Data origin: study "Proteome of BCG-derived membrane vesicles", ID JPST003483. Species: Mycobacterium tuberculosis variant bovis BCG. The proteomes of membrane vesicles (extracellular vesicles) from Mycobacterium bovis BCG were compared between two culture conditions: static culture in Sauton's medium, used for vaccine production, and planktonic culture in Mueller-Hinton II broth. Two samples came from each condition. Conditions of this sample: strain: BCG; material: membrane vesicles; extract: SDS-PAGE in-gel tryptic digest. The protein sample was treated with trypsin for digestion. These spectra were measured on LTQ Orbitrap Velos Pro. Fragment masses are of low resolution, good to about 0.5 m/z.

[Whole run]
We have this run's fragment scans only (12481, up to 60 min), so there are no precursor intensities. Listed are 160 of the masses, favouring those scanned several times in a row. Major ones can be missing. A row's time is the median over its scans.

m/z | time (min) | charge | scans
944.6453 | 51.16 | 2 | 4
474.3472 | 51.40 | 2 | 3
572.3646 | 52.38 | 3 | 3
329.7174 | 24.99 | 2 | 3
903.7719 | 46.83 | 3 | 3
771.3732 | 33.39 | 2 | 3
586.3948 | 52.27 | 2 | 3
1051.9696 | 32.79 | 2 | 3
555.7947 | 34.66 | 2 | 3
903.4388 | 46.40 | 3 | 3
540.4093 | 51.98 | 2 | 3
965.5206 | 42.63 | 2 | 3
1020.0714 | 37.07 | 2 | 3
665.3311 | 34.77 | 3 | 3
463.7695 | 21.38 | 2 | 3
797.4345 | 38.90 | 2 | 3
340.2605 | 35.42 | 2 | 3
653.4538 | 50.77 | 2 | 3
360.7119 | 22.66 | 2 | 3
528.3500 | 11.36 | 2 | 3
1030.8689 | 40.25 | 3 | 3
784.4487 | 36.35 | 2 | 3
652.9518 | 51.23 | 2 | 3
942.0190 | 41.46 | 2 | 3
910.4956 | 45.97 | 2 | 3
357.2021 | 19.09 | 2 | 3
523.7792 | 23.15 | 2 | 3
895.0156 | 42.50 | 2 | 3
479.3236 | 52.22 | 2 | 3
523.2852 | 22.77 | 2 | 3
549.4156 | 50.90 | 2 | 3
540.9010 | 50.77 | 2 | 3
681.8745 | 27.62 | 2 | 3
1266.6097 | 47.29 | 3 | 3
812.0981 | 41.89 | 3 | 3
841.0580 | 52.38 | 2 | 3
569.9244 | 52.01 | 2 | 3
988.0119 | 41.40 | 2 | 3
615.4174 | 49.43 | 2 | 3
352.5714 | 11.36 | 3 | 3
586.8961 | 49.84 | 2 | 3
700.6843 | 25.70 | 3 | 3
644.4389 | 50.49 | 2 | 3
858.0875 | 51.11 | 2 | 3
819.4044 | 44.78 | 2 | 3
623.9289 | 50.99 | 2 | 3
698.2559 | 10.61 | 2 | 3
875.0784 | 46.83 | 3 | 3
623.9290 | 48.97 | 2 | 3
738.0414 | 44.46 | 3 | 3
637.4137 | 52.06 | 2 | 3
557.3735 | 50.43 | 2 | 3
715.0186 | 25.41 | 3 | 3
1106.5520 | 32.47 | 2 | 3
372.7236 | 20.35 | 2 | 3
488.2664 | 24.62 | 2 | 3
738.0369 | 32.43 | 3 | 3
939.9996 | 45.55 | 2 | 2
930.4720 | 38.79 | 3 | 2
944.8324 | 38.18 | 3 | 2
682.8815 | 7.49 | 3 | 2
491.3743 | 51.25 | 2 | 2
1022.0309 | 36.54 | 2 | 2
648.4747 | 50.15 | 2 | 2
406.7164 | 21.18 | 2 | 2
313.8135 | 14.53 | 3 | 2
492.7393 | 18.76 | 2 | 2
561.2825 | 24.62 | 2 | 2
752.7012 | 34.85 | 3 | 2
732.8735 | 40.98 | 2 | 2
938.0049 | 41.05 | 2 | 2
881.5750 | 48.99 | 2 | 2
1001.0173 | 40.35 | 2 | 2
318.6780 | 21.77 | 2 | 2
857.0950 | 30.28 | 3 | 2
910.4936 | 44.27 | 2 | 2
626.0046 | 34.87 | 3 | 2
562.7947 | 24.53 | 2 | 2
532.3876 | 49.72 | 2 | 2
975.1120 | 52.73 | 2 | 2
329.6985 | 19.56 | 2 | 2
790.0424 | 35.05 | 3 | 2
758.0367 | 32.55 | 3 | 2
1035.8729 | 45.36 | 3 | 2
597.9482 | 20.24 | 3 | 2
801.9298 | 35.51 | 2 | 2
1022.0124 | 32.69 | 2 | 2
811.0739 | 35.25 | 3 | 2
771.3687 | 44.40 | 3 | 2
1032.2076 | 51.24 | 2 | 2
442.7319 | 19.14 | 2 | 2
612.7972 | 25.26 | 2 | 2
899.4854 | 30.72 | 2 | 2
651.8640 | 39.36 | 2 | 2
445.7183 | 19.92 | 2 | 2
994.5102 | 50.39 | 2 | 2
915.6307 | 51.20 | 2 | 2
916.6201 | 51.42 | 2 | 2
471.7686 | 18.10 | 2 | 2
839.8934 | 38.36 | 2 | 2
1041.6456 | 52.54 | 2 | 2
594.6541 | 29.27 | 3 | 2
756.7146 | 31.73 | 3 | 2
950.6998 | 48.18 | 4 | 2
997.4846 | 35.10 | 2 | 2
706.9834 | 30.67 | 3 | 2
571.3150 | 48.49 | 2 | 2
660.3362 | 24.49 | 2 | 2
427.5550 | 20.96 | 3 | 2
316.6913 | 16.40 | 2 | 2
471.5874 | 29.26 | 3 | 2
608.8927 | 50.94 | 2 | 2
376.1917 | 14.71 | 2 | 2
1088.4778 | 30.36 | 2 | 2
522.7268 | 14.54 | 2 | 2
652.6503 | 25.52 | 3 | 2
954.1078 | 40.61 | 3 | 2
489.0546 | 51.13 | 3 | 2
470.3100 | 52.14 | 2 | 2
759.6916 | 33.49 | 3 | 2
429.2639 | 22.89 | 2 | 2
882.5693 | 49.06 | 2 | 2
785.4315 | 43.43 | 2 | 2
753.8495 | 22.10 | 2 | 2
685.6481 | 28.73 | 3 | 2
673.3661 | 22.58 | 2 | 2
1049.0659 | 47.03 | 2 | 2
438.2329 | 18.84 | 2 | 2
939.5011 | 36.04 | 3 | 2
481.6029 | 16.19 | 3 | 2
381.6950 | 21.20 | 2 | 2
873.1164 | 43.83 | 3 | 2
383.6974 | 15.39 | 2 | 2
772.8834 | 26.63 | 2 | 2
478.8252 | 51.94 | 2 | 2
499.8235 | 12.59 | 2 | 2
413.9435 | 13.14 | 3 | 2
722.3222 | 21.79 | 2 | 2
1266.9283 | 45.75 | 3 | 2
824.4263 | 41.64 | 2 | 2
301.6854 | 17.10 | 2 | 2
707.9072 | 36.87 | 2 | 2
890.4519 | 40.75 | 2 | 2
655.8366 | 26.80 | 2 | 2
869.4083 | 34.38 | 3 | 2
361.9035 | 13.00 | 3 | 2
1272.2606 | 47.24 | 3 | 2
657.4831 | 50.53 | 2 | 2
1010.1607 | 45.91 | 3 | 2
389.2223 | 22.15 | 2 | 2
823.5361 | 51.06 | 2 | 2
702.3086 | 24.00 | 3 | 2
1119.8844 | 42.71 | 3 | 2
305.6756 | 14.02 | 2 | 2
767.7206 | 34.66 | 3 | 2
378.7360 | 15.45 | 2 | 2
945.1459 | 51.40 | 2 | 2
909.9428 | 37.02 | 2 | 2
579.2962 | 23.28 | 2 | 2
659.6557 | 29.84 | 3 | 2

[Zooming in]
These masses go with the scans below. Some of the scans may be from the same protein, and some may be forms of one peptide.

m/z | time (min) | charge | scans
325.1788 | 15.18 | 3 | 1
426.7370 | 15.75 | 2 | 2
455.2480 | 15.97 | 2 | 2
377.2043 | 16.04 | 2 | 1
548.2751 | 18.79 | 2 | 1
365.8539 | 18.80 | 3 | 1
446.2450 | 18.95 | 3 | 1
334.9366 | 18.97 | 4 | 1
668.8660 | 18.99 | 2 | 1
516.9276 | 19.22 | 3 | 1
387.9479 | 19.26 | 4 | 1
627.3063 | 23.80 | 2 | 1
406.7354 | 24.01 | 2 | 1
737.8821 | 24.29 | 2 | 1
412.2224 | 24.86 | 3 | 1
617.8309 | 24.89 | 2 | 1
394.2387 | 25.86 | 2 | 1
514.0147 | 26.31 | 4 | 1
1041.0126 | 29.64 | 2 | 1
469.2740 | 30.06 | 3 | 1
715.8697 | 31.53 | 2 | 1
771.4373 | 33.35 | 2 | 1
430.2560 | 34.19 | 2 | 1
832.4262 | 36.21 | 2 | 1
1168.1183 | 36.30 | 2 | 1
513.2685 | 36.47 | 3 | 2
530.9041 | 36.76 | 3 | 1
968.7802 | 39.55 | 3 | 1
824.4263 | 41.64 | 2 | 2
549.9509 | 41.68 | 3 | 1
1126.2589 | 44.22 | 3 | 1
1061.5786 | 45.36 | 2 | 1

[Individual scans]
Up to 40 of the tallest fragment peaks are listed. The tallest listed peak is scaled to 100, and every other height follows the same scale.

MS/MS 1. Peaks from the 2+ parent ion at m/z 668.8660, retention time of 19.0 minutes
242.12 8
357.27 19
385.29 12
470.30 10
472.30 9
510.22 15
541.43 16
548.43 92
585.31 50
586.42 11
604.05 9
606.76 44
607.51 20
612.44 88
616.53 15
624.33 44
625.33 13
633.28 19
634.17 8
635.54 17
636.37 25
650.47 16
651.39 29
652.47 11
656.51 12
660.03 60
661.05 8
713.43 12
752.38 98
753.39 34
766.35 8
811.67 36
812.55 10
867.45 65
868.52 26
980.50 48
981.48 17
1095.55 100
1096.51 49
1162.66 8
Ions assigned: 510.22 y4, 624.33 y5, 752.38 y6, 867.45 y7, 980.50 y8, 1095.55 y9, 548.43 y9^2, 612.44 y10^2, 242.12 b2, 357.27 b3, 470.30 b4, 585.31 b5, 713.43 b6, 1162.66 b10, 660.03 precursor-H2O^2, 586.42 b5+i, 625.33 y5+i, 753.39 y6+i, 868.52 y7+i, 1096.51 y9+i
Likeliest peptide: IKDIDKNTAYR, very strong

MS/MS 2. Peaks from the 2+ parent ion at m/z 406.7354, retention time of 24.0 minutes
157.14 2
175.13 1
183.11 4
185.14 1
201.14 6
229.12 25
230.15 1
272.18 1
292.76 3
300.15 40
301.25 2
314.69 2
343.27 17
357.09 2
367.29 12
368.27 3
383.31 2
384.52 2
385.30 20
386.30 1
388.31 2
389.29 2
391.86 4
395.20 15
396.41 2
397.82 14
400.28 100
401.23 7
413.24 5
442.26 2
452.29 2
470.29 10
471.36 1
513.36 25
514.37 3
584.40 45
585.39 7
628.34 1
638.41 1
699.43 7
Ions assigned: 175.13 y1, 343.27 y3, 400.28 y4, 513.36 y5, 584.40 y6, 292.76 y6^2, 699.43 y7, 229.12 b2, 300.15 b3, 413.24 b4, 470.29 b5, 638.41 b7, 395.20 b4-H2O, 201.14 a2, 385.30 a4, 442.26 a5, 397.82 precursor-H2O^2, 401.23 y4+i, 471.36 b5+i, 514.37 y5+i, 585.39 y6+i
Likeliest peptide: LDALGPAR, very strong

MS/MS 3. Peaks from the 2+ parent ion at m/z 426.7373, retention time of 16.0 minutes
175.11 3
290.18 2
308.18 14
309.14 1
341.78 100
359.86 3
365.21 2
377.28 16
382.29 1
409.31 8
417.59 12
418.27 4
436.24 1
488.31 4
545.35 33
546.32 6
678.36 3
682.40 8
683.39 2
Ions assigned: 175.11 y1, 488.31 y4, 545.35 y5, 682.40 y6, 341.78 y6^2, 377.28 y7^2, 308.18 b3, 365.21 b4, 436.24 b5, 678.36 b7, 290.18 b3-H2O, 417.59 precursor-H2O^2, 546.32 y5+i, 683.39 y6+i
Likeliest peptide: VAHGAIER, very strong

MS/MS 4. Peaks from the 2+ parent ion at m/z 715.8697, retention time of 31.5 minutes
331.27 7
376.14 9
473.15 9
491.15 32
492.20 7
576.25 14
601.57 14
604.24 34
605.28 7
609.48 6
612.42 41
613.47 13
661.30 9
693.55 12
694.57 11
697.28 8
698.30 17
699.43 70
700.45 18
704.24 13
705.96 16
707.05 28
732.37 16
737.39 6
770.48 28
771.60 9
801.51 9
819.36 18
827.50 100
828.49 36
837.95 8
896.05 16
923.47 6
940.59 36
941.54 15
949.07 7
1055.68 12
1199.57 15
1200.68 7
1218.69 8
Ions assigned: 331.27 y3, 612.42 y6, 699.43 y7, 770.48 y8, 827.50 y9, 940.59 y10, 1055.68 y11, 1218.69 y12, 376.14 b3, 491.15 b4, 604.24 b5, 661.30 b6, 732.37 b7, 819.36 b8, 1199.57 b12, 923.47 y10-NH3, 473.15 b4-H2O, 576.25 a5, 707.05 precursor-H2O^2, 492.20 b4+i, 605.28 b5+i, 613.47 y6+i, 700.45 y7+i, 771.60 y8+i, 828.49 y9+i, 941.54 y10+i
Likeliest peptide: PDYDLGASPLAVGR, very strong

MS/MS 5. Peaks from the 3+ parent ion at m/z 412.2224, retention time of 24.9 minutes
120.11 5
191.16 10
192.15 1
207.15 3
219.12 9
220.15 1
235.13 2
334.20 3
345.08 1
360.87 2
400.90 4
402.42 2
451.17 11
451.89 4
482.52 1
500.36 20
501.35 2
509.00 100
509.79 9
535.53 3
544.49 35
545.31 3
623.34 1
Ions assigned: 400.90 y7^2, 451.17 y8^2, 509.00 y9^2, 544.49 y10^2, 219.12 b2, 334.20 b3, 535.53 y10-H2O^2, 191.16 a2
Likeliest peptide: FADTLRGEVAR, very strong

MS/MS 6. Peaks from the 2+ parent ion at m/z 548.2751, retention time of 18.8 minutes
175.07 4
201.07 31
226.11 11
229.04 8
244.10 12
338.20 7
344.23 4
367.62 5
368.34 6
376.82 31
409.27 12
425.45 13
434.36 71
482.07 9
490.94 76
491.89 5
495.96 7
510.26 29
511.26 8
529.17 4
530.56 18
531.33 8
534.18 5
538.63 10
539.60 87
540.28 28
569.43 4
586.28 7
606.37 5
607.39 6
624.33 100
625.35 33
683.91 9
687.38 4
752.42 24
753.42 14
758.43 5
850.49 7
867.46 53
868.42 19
Relative to scan 1, the neutral mass is about 241.18 Da lighter. The peaks in common include scan 1's y4, y5, y6 and y7. Shifted by that mass: scan 1's b4 to 229.04 (b2 here), b5 to 344.23 (b3 here).
Ions assigned: 175.07 y1, 338.20 y2, 409.27 y3, 510.26 y4, 624.33 y5, 752.42 y6, 376.82 y6^2, 867.46 y7, 434.36 y7^2, 490.94 y8^2, 229.04 b2, 344.23 b3, 586.28 b5, 687.38 b6, 758.43 b7, 606.37 y5-H2O, 607.39 y5-NH3, 850.49 y7-NH3, 425.45 y7-H2O^2, 201.07 a2, 539.60 precursor-H2O^2, 511.26 y4+i, 625.35 y5+i, 753.42 y6+i, 868.42 y7+i
Likeliest peptide: DIDKNTAYR, very strong

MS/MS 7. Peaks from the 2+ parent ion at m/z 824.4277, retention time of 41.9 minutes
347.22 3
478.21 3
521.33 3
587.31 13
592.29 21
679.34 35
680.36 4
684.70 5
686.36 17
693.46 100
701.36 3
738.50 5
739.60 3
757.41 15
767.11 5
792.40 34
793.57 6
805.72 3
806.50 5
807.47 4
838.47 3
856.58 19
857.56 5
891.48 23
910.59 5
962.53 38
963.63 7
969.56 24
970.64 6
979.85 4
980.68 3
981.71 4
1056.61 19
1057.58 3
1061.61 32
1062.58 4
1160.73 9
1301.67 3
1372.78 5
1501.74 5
Ions assigned: 347.22 y3, 478.21 y4, 592.29 y5, 679.34 y6, 792.40 y7, 891.48 y8, 962.53 y9, 1061.61 y10, 1160.73 y11, 693.46 y13^2, 767.11 y14^2, 587.31 b5, 686.36 b6, 757.41 b7, 856.58 b8, 969.56 b9, 1056.61 b10, 1301.67 b12, 1372.78 b13, 1501.74 b14, 838.47 b8-H2O, 680.36 y6+i, 793.57 y7+i, 857.56 b8+i, 963.63 y9+i, 970.64 b9+i, 1057.58 b10+i, 1062.58 y10+i
Likeliest peptide: DFPQVVAVISNMAEK, very strong

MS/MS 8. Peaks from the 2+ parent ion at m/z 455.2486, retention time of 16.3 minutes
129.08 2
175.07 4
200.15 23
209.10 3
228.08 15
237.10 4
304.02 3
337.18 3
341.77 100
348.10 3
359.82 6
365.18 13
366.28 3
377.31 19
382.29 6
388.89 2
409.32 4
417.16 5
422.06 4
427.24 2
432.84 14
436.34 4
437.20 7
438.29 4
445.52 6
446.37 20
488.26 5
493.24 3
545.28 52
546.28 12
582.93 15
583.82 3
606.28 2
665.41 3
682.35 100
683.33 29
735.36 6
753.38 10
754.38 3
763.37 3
Relative to scan 3, this peptide measures about 57.02 Da heavier. The peaks in common include that scan's y1, y4, y5, y6, y6^2 and y7^2. Moved by the same mass: that scan's b3 to 365.18, b4 to 422.06, b5 to 493.24.
Ions assigned: 175.07 y1, 417.16 y3, 488.26 y4, 545.28 y5, 682.35 y6, 341.77 y6^2, 753.38 y7, 377.31 y7^2, 228.08 b2, 365.18 b3, 422.06 b4, 493.24 b5, 606.28 b6, 665.41 y6-NH3, 129.08 a1, 200.15 a2, 337.18 a3, 446.37 precursor-H2O^2, 366.28 b3+i, 546.28 y5+i, 683.33 y6+i, 754.38 y7+i
Likeliest peptide: (+57.02)-VAHGAIER, moderate; else (+57.02)-VAHGALER, very weak
These differ only by I and L, which have the same mass.

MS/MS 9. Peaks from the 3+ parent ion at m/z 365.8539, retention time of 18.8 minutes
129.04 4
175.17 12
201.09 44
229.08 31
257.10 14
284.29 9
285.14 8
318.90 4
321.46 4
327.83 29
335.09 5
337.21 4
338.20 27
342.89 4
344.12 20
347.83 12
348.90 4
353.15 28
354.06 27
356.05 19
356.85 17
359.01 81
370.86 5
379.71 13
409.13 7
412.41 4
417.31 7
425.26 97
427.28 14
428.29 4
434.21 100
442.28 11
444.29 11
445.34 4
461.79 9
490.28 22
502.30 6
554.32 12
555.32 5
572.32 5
The same neutral mass as scan 6, in a different charge state and at about the same time. Shared peaks include scan 6's b2, y1, y2, y3 and y7^2.
Ions assigned: 175.17 y1, 338.20 y2, 409.13 y3, 434.21 y7^2, 327.83 y8^3, 229.08 b2, 379.71 b7^2, 425.26 y7-H2O^2, 201.09 a2, 344.12 b3 or b6^2
Likeliest peptide: DIDKNTAYR, very strong

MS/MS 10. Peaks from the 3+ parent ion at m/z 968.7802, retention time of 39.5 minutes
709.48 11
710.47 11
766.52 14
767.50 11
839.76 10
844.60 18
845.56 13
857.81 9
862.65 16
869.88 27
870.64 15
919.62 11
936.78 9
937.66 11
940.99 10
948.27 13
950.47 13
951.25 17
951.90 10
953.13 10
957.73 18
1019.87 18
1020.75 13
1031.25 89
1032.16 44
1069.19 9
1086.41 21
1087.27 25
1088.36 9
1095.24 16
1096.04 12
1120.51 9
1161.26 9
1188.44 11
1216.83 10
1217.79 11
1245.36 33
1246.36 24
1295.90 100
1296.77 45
Ions assigned: 844.60 y16^2, 1031.25 y19^2, 1095.24 y20^2, 1188.44 y21^2, 1216.83 y22^2, 1245.36 y23^2, 1295.90 y24^2
Likeliest peptide: WQTGGWQPYIDAADQFSADEAAHLAR, strong

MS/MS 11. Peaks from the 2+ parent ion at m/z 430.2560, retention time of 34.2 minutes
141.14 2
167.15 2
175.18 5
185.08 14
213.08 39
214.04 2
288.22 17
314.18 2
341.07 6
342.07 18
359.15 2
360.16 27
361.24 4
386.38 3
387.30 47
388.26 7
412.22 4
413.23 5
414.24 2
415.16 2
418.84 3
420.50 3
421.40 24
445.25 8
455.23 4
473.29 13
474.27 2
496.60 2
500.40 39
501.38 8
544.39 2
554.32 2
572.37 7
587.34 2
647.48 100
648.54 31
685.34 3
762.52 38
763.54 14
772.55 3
Ions assigned: 175.18 y1, 288.22 y2, 387.30 y3, 500.40 y4, 647.48 y5, 762.52 y6, 213.08 b2, 360.16 b3, 473.29 b4, 572.37 b5, 685.34 b6, 342.07 b3-H2O, 455.23 b4-H2O, 554.32 b5-H2O, 185.08 a2, 445.25 a4, 544.39 a5, 421.40 precursor-H2O^2, 361.24 b3+i, 388.26 y3+i, 474.27 b4+i, 501.38 y4+i, 648.54 y5+i, 763.54 y6+i
Likeliest peptide: PDFLVLR, very strong

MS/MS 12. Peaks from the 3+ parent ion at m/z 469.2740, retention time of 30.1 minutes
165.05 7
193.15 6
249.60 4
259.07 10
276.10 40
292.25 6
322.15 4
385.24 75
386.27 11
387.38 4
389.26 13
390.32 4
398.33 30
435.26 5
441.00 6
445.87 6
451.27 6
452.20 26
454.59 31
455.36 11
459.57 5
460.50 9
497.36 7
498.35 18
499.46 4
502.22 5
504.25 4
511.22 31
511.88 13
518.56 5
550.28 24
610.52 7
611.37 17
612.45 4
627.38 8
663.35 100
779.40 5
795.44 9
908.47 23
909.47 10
Ions assigned: 611.37 y5, 779.40 y7, 908.47 y8, 454.59 y8^2, 498.35 b5, 627.38 b6, 795.44 b8, 398.33 b8^2, 497.36 y4-NH3, 445.87 y8-H2O^2, 389.26 b8-H2O^2, 385.24 y3 or b4, 511.22 y9^2 or b10^2, 499.46 b5+i, 612.45 y5+i, 909.47 y8+i
Likeliest peptide: GTIIIEAPPELPR, moderate

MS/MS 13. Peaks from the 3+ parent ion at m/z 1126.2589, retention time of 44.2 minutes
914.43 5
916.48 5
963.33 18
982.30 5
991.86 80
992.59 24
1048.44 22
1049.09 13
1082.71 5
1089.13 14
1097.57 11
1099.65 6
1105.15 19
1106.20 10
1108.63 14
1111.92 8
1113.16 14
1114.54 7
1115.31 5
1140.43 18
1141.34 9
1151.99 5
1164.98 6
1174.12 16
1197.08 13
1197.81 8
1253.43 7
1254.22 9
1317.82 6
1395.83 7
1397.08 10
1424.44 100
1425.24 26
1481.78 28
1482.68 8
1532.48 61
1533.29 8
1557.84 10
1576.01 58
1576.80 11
Ions assigned: 914.43 y17^2, 963.33 y18^2, 991.86 y19^2, 1048.44 y20^2, 1140.43 y22^2, 1197.08 y23^2, 1253.43 y24^2, 1317.82 y25^2, 1481.78 y28^2, 1395.83 b13
Likeliest peptide: NLSTDPDELIALLGPVLADRPAFTGQPTDALR, strong

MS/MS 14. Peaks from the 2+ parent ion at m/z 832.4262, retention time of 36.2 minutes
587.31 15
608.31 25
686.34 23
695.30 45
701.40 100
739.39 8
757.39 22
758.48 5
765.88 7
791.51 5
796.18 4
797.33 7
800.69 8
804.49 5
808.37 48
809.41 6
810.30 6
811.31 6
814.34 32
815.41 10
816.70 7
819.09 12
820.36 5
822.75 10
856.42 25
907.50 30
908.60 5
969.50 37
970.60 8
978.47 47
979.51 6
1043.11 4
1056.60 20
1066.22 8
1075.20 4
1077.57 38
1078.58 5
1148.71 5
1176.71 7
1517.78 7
Relative to scan 7, the neutral mass is about 16.00 Da heavier. Shared peaks include that scan's b5, b6, b7, b8, b9 and b10. Shifted by that mass: scan 7's b14 to 1517.78, y5 to 608.31, y6 to 695.30, y7 to 808.37, y8 to 907.50.
Ions assigned: 608.31 y5, 695.30 y6, 808.37 y7, 907.50 y8, 978.47 y9, 1077.57 y10, 1176.71 y11, 701.40 y13^2, 587.31 b5, 686.34 b6, 757.39 b7, 856.42 b8, 969.50 b9, 1056.60 b10, 1517.78 b14, 765.88 y14-H2O^2, 739.39 b7-H2O, 758.48 b7+i, 809.41 y7+i, 908.60 y8+i, 970.60 b9+i, 979.51 y9+i, 1078.58 y10+i
Likeliest peptide: DFPQVVAVISNM(+15.99)AEK, very strong

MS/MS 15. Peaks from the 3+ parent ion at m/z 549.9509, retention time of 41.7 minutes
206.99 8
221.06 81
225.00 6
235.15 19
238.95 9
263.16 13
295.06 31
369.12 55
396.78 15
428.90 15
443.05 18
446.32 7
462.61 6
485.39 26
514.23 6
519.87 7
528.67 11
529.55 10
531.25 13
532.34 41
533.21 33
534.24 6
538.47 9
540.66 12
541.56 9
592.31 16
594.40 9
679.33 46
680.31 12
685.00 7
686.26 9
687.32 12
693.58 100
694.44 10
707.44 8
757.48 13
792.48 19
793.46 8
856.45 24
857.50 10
The same neutral mass as scan 7, in a different charge state and at about the same time. Recurring here: scan 7's b7, b8, y5, y6, y7 and y13^2.
Ions assigned: 592.31 y5, 679.33 y6, 792.48 y7, 396.78 y7^2, 446.32 y8^2, 531.25 y10^2, 693.58 y13^2, 263.16 b2, 757.48 b7, 856.45 b8, 428.90 b8^2, 485.39 b9^2, 519.87 b10-H2O^2, 235.15 a2, 680.31 y6+i, 793.46 y7+i, 857.50 b8+i
Likeliest peptide: DFPQVVAVISNMAEK, very strong

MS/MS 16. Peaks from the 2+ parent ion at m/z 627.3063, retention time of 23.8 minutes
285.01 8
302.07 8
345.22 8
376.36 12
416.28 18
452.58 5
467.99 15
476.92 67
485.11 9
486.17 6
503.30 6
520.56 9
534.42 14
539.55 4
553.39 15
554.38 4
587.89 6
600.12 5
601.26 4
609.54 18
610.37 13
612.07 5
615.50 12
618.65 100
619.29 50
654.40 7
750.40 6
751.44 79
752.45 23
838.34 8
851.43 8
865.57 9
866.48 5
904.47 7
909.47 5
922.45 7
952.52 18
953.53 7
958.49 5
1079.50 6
Ions assigned: 345.22 y3, 416.28 y4, 553.39 y5, 654.40 y6, 751.44 y7, 376.36 y7^2, 865.57 y8, 952.52 y9, 476.92 y9^2, 534.42 y10^2, 302.07 b2, 503.30 b4, 600.12 b5, 838.34 b7, 909.47 b8, 1079.50 b10, 467.99 y9-H2O^2, 485.11 b4-H2O, 618.65 precursor-H2O^2, 619.29 precursor-NH3^2, 554.38 y5+i, 752.45 y7+i, 866.48 y8+i, 953.53 y9+i
Likeliest peptide: WDSNPTHAGLR, very strong

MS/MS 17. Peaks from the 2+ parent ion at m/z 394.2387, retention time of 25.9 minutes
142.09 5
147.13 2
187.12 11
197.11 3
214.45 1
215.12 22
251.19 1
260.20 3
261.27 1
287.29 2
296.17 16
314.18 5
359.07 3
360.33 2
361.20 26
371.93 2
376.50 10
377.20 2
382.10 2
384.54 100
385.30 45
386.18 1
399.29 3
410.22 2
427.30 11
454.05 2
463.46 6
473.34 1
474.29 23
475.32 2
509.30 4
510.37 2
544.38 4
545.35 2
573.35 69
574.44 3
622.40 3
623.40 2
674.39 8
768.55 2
Ions assigned: 361.20 y3, 474.29 y4, 573.35 y5, 674.39 y6, 215.12 b2, 314.18 b3, 427.30 b4, 197.11 b2-H2O, 296.17 b3-H2O, 187.12 a2, 399.29 a4, 475.32 y4+i, 574.44 y5+i
Likeliest peptide: ITVLGER, very strong

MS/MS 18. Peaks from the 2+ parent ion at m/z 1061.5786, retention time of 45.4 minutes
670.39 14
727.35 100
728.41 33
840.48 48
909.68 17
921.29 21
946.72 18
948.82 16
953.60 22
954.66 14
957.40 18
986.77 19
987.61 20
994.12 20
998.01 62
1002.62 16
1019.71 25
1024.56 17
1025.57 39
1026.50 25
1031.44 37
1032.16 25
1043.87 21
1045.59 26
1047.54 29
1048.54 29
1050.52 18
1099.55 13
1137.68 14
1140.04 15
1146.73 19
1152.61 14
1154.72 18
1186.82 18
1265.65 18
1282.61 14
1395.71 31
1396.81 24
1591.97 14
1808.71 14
Ions assigned: 670.39 y6, 727.35 y7, 840.48 y8, 953.60 y9, 1024.56 y10, 1137.68 y11, 1591.97 y15, 1282.61 b12, 1395.71 b13, 1152.61 b11-NH3, 1265.65 b12-NH3, 957.40 a9, 728.41 y7+i, 954.66 y9+i, 1396.81 b13+i
Likeliest peptide: NLSTDPDELIALLGPVLADR, strong

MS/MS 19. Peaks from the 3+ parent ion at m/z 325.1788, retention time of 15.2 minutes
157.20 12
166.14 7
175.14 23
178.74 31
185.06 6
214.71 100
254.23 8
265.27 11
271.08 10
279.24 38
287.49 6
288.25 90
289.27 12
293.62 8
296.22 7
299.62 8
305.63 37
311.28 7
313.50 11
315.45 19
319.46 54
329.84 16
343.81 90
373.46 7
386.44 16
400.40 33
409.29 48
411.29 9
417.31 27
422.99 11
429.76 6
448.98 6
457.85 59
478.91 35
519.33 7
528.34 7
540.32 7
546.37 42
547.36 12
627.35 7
Ions assigned: 175.14 y1, 288.25 y2, 417.31 y3, 546.37 y4, 409.29 y6^2, 214.71 b3^2, 279.24 b4^2, 343.81 b5^2, 400.40 b6^2, 528.34 y4-H2O, 296.22 b2-NH3, 411.29 b3-NH3, 540.32 b4-NH3, 157.20 y1-H2O or b2^2, 319.46 precursor-H2O^3, 547.36 y4+i
Likeliest peptide: RRDEELR, very strong

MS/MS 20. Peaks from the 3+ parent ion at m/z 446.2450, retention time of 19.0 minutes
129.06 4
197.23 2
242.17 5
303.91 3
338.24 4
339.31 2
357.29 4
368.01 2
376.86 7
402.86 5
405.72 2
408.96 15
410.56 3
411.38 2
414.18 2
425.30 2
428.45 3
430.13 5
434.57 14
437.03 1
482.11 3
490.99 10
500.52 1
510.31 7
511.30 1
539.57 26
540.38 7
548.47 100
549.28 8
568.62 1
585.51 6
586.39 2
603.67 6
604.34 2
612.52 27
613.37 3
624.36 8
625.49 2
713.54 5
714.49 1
Same neutral mass as scan 1, at another charge and at about the same time. Recurring here: that scan's b2, b5, b6, y4, y5, y9^2 and y10^2.
Ions assigned: 338.24 y2, 510.31 y4, 624.36 y5, 376.86 y6^2, 434.57 y7^2, 490.99 y8^2, 548.47 y9^2, 612.52 y10^2, 408.96 y10^3, 242.17 b2, 585.51 b5, 713.54 b6, 539.57 y9-H2O^2, 511.30 y4+i, 586.39 b5+i, 625.49 y5+i, 714.49 b6+i
Likeliest peptide: IKDIDKNTAYR, very strong

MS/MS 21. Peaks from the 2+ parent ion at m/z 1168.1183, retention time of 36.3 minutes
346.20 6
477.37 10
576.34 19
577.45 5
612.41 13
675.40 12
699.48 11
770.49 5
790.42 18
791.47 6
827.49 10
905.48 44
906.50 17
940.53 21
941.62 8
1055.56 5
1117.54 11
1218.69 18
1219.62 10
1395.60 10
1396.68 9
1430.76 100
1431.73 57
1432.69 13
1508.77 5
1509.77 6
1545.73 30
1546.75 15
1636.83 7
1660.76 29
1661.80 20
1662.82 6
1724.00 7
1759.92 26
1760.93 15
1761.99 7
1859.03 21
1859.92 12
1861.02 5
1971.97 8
Compared with scan 4, the neutral mass is about 904.50 Da heavier. Recurring here: scan 4's y6, y7, y8, y9, y10, y11 and y12. Moved by the same mass: scan 4's b4 to 1395.60 (b12 here), b5 to 1508.77 (b13 here), b7 to 1636.83 (b15 here), b8 to 1724.00 (b16 here).
Ions assigned: 612.41 y6, 699.48 y7, 770.49 y8, 827.49 y9, 940.53 y10, 1055.56 y11, 1218.69 y12, 1430.76 y14, 1545.73 y15, 1660.76 y16, 1759.92 y17, 1859.03 y18, 1971.97 y19, 477.37 b4, 576.34 b5, 675.40 b6, 790.42 b7, 905.48 b8, 1117.54 b10, 1395.60 b12, 1508.77 b13, 1636.83 b15, 1724.00 b16, 346.20 b3-H2O, 577.45 b5+i, 791.47 b7+i, 906.50 b8+i, 941.62 y10+i, 1219.62 y12+i, 1396.68 b12+i, 1431.73 y14+i, 1509.77 b13+i, 1546.75 y15+i, 1661.80 y16+i, 1760.93 y17+i, 1859.92 y18+i
Likeliest peptide: HLLIVVDDPDYDLGASPLAVGR, very strong

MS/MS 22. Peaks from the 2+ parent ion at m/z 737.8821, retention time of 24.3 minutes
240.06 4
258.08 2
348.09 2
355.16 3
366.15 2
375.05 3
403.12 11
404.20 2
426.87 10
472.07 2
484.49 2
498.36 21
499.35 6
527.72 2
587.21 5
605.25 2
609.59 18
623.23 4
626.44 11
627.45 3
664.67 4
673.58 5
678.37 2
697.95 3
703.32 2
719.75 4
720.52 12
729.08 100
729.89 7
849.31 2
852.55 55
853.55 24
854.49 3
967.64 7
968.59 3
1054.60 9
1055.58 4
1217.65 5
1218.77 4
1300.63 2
Ions assigned: 498.36 y4, 626.44 y5, 852.55 y7, 426.87 y7^2, 967.64 y8, 1054.60 y9, 1217.65 y10, 609.59 y10^2, 673.58 y11^2, 258.08 b2, 623.23 b5, 849.31 b7, 1300.63 b11, 240.06 b2-H2O, 403.12 b3-H2O, 605.25 b5-H2O, 703.32 b6-NH3, 729.08 precursor-H2O^2, 499.35 y4+i, 627.45 y5+i, 853.55 y7+i, 968.59 y8+i, 1055.58 y9+i, 1218.77 y10+i
Likeliest peptide: EQYSDPEKPILR, very strong

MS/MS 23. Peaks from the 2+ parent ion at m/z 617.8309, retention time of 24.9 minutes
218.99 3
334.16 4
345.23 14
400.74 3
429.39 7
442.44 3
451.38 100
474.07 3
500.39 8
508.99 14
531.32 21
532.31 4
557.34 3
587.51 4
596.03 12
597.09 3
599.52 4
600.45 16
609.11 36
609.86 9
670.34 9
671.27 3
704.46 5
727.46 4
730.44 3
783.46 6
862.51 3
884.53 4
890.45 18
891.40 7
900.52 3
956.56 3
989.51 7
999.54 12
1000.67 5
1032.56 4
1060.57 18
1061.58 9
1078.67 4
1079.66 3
Same neutral mass as scan 5, in a different charge state and at about the same time. Recurring here: scan 5's b2, b3, y7^2, y8^2 and y9^2.
Ions assigned: 345.23 y3, 531.32 y5, 400.74 y7^2, 451.38 y8^2, 508.99 y9^2, 218.99 b2, 334.16 b3, 704.46 b6, 890.45 b8, 989.51 b9, 1060.57 b10, 670.34 y6-NH3, 783.46 y7-NH3, 884.53 y8-NH3, 999.54 y9-NH3, 862.51 a8, 1032.56 a10, 609.11 precursor-H2O^2, 532.31 y5+i, 671.27 y6-NH3+i, 891.40 b8+i, 1000.67 y9-NH3+i, 1061.58 b10+i
Likeliest peptide: FADTLRGEVAR, very strong

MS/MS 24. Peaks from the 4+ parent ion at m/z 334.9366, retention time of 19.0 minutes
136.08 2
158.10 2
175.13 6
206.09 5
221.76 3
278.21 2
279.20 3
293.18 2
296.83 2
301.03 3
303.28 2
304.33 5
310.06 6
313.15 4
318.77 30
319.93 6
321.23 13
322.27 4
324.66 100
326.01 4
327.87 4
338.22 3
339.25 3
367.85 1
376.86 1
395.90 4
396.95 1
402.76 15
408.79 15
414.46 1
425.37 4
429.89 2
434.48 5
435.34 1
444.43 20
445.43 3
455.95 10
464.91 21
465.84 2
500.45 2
The same neutral mass as scan 20, in a different charge state and at about the same time. The peaks in common include that scan's y2, y7^2 and y10^3.
Ions assigned: 175.13 y1, 338.22 y2, 434.48 y7^2, 408.79 y10^3, 464.91 b8^2, 321.23 y2-NH3, 402.76 y10-H2O^3, 455.95 b8-H2O^2
Likeliest peptide: IKDIDKNTAYR, very strong

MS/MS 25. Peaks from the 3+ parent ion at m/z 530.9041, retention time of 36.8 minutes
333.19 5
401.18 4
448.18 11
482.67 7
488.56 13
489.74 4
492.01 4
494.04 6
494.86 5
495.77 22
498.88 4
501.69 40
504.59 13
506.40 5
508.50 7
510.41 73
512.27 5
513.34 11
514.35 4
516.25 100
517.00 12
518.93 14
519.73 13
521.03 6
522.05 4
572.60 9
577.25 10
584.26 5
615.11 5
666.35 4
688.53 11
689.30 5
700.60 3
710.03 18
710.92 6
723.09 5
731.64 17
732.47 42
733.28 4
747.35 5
Ions assigned: no assignments
Likeliest peptide: no confident match

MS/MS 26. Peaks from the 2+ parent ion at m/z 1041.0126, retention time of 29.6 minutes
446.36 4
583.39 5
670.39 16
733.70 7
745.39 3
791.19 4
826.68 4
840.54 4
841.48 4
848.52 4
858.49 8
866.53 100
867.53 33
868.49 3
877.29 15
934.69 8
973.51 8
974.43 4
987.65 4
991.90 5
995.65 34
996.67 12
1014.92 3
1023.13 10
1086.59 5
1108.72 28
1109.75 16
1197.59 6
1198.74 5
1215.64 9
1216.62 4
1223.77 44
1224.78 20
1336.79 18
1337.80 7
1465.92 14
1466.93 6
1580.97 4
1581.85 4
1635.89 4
Ions assigned: 446.36 y4, 583.39 y5, 670.39 y6, 866.53 y8, 995.65 y9, 1108.72 y10, 1223.77 y11, 1336.79 y12, 1465.92 y13, 733.70 y13^2, 1580.97 y14, 791.19 y14^2, 826.68 y15^2, 877.29 y16^2, 934.69 y17^2, 745.39 b7, 858.49 b8, 973.51 b9, 1086.59 b10, 1215.64 b11, 1635.89 b15, 848.52 y8-H2O, 840.54 b8-H2O, 1197.59 b11-H2O, 867.53 y8+i, 974.43 b9+i, 996.67 y9+i, 1109.75 y10+i, 1216.62 b11+i, 1224.78 y11+i, 1337.80 y12+i, 1466.93 y13+i, 1581.85 y14+i
Likeliest peptide: VNDTADEIDLEPVSHSALR, very strong

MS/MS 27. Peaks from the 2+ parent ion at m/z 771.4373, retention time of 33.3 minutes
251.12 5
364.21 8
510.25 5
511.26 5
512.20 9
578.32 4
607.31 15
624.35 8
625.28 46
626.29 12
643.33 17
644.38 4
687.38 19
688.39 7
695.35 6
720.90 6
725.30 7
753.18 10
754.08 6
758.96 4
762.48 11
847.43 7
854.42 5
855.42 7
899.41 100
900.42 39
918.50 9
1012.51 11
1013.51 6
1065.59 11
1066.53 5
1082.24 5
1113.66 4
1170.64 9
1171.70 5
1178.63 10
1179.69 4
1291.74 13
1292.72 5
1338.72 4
Ions assigned: 847.43 y8, 918.50 y9, 1065.59 y10, 1178.63 y11, 1291.74 y12, 251.12 b2, 364.21 b3, 624.35 b5, 695.35 b6, 1338.72 b12, 607.31 b5-NH3, 762.48 precursor-H2O^2, 1066.53 y10+i, 1179.69 y11+i, 1292.72 y12+i
Likeliest peptide: IHILFASQTLDVGK, strong

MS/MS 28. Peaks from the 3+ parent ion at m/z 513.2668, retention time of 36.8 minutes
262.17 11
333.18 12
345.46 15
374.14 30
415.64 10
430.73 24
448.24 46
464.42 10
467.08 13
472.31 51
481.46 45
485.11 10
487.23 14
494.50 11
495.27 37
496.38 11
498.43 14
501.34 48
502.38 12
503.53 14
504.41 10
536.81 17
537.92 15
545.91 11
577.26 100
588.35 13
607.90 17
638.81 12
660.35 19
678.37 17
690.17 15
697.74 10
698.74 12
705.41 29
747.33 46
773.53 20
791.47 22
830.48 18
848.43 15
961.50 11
Ions assigned: 262.17 y2, 333.18 y3, 448.24 y4, 577.26 y5, 747.33 y7, 374.14 y7^2, 430.73 y8^2, 487.23 y9^2, 588.35 y11^2, 705.41 y13^2, 678.37 b7, 791.47 b8, 848.43 b9, 961.50 b10, 481.46 b10^2, 545.91 b11^2, 638.81 b13^2, 660.35 b7-H2O, 830.48 b9-H2O, 472.31 b10-H2O^2, 536.81 b11-H2O^2
Likeliest peptide: GASFTTLLGIEDASR, very strong

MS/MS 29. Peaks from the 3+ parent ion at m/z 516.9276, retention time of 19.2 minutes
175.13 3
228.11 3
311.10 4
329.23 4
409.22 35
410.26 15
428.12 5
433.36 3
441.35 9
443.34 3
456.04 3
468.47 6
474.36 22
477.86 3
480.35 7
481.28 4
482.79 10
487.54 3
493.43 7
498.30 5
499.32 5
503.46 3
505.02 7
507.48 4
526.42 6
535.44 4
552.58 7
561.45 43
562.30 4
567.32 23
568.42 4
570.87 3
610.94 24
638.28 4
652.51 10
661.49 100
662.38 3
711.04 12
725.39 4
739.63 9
Ions assigned: 175.13 y1, 409.22 y3, 480.35 y4, 567.32 y5, 638.28 y6, 725.39 y7, 443.34 y8^2, 561.45 y10^2, 610.94 y11^2, 661.49 y12^2, 441.35 y12^3, 711.04 y13^2, 474.36 y13^3, 739.63 y14^2, 228.11 b3, 329.23 b4, 535.44 b11^2, 570.87 b12^2, 652.51 y12-H2O^2, 482.79 b10-H2O^2, 499.32 a6, 568.42 y5+i
Likeliest peptide: AGVTVVHC(+57.02)SASAPHR, very strong

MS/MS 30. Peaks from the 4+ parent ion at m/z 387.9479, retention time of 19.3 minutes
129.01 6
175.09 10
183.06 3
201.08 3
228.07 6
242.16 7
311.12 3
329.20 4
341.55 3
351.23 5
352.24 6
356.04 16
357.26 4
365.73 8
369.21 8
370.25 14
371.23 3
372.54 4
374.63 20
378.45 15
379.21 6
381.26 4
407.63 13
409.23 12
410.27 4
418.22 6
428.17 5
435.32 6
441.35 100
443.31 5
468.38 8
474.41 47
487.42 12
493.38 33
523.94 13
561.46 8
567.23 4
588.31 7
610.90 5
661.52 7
Same neutral mass as scan 29, at another charge and at about the same time. Recurring here: scan 29's y1, y3, y5, y8^2, y10^2, y12^2, y12^3 and y13^3.
Ions assigned: 175.09 y1, 409.23 y3, 567.23 y5, 443.31 y8^2, 561.46 y10^2, 374.63 y10^3, 407.63 y11^3, 661.52 y12^2, 441.35 y12^3, 474.41 y13^3, 493.38 y14^3, 129.01 b2, 228.07 b3, 329.20 b4, 428.17 b5, 487.42 y14-H2O^3, 311.12 b4-H2O
Likeliest peptide: AGVTVVHC(+57.02)SASAPHR, very strong

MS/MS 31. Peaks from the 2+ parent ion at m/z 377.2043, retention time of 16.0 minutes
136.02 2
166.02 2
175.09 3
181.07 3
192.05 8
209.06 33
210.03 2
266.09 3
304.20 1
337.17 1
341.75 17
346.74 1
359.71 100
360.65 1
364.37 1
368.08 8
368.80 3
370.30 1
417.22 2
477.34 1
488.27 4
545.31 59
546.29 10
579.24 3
Compared with scan 3, this peptide measures about 99.07 Da lighter. Shared peaks include that scan's y1, y4, y5 and y6^2. Shifted by that mass: that scan's b3 to 209.06 (b2 here), b4 to 266.09 (b3 here), b5 to 337.17 (b4 here), b7 to 579.24 (b6 here).
Ions assigned: 175.09 y1, 417.22 y3, 488.27 y4, 545.31 y5, 341.75 y6^2, 209.06 b2, 266.09 b3, 337.17 b4, 579.24 b6, 192.05 b2-NH3, 181.07 a2, 368.08 precursor-H2O^2, 546.29 y5+i
Likeliest peptide: AHGAIER, strong; else AHGALER, very weak
These differ only by I and L, which have the same mass.

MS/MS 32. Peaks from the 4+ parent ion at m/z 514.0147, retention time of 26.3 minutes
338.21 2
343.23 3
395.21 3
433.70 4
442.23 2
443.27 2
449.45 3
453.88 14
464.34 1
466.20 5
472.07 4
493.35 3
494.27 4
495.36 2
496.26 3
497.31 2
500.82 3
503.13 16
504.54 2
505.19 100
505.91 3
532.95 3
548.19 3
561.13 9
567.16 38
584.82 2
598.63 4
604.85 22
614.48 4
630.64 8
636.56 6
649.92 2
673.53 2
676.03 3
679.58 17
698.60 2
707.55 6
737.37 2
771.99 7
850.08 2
Ions assigned: 532.95 y9^2, 614.48 y10^2, 707.55 y12^2, 771.99 y13^2, 850.08 y15^2, 567.16 y15^3, 604.85 y16^3, 561.13 y15-H2O^3, 338.21 b3-NH3, 493.35 b5-H2O, 494.27 b5-NH3, 630.64 b17-H2O^3 or b17-NH3^3
Likeliest peptide: QIIGVEDAYHIESGKEHK, very strong

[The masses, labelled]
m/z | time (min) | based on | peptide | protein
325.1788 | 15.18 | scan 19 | RRDEELR | eccC3
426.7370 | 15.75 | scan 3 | VAHGAIER | eccC3
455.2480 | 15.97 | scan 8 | (+57.02)-VAHGAIER (I or L uncertain) | eccC3
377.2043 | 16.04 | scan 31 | AHGAIER | eccC3
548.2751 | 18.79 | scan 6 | DIDKNTAYR | eccC3
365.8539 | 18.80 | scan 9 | DIDKNTAYR | eccC3
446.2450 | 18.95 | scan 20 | IKDIDKNTAYR | eccC3
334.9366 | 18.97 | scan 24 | IKDIDKNTAYR | eccC3
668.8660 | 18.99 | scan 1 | IKDIDKNTAYR | eccC3
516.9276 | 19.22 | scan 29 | AGVTVVHC(+57.02)SASAPHR | eccC3
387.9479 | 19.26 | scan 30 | AGVTVVHC(+57.02)SASAPHR | eccC3
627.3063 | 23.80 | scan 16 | WDSNPTHAGLR | eccC3
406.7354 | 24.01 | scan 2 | LDALGPAR | eccC3
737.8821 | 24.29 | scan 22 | EQYSDPEKPILR | eccC3
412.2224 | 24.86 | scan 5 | FADTLRGEVAR | eccC3
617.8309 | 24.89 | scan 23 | FADTLRGEVAR | eccC3
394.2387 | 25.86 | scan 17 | ITVLGER | eccC3
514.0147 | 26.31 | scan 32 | QIIGVEDAYHIESGKEHK | eccC3
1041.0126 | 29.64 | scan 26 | VNDTADEIDLEPVSHSALR | eccC3
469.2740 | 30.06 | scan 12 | GTIIIEAPPELPR (uncertain) | eccC3, if the peptide is right
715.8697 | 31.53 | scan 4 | PDYDLGASPLAVGR | eccC3
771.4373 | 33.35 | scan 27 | IHILFASQTLDVGK | eccC3
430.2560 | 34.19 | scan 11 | PDFLVLR | eccC3
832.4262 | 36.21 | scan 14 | DFPQVVAVISNM(+15.99)AEK | eccC3
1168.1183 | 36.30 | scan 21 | HLLIVVDDPDYDLGASPLAVGR | eccC3
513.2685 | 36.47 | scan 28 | GASFTTLLGIEDASR | eccC3
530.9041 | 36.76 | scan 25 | not assigned | -
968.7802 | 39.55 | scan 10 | WQTGGWQPYIDAADQFSADEAAHLAR | eccC3
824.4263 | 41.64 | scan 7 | DFPQVVAVISNMAEK | eccC3
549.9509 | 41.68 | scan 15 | DFPQVVAVISNMAEK | eccC3
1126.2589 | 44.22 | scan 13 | NLSTDPDELIALLGPVLADRPAFTGQPTDALR | eccC3
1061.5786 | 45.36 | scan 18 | NLSTDPDELIALLGPVLADR | eccC3

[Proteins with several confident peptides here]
- Scans 1, 2, 3, 4, 5, 6, 7, 8, 9, 10, 11, 13, 14, 15, 16, 17, 18, 19, 20, 21, 22, 23, 24, 26, 27, 28, 29, 30, 31 and 32: 22 peptides of ESX-3 secretion system protein EccC3 (eccC3, P9WNA9). These scans cover residues 153-159, 173-191, 215-221, 273-395, 400-410, 416-430, 441-447, 523-537, 544-554, 626-650 and 663-680 of its 1330 residues. Scan 12 may belong here too.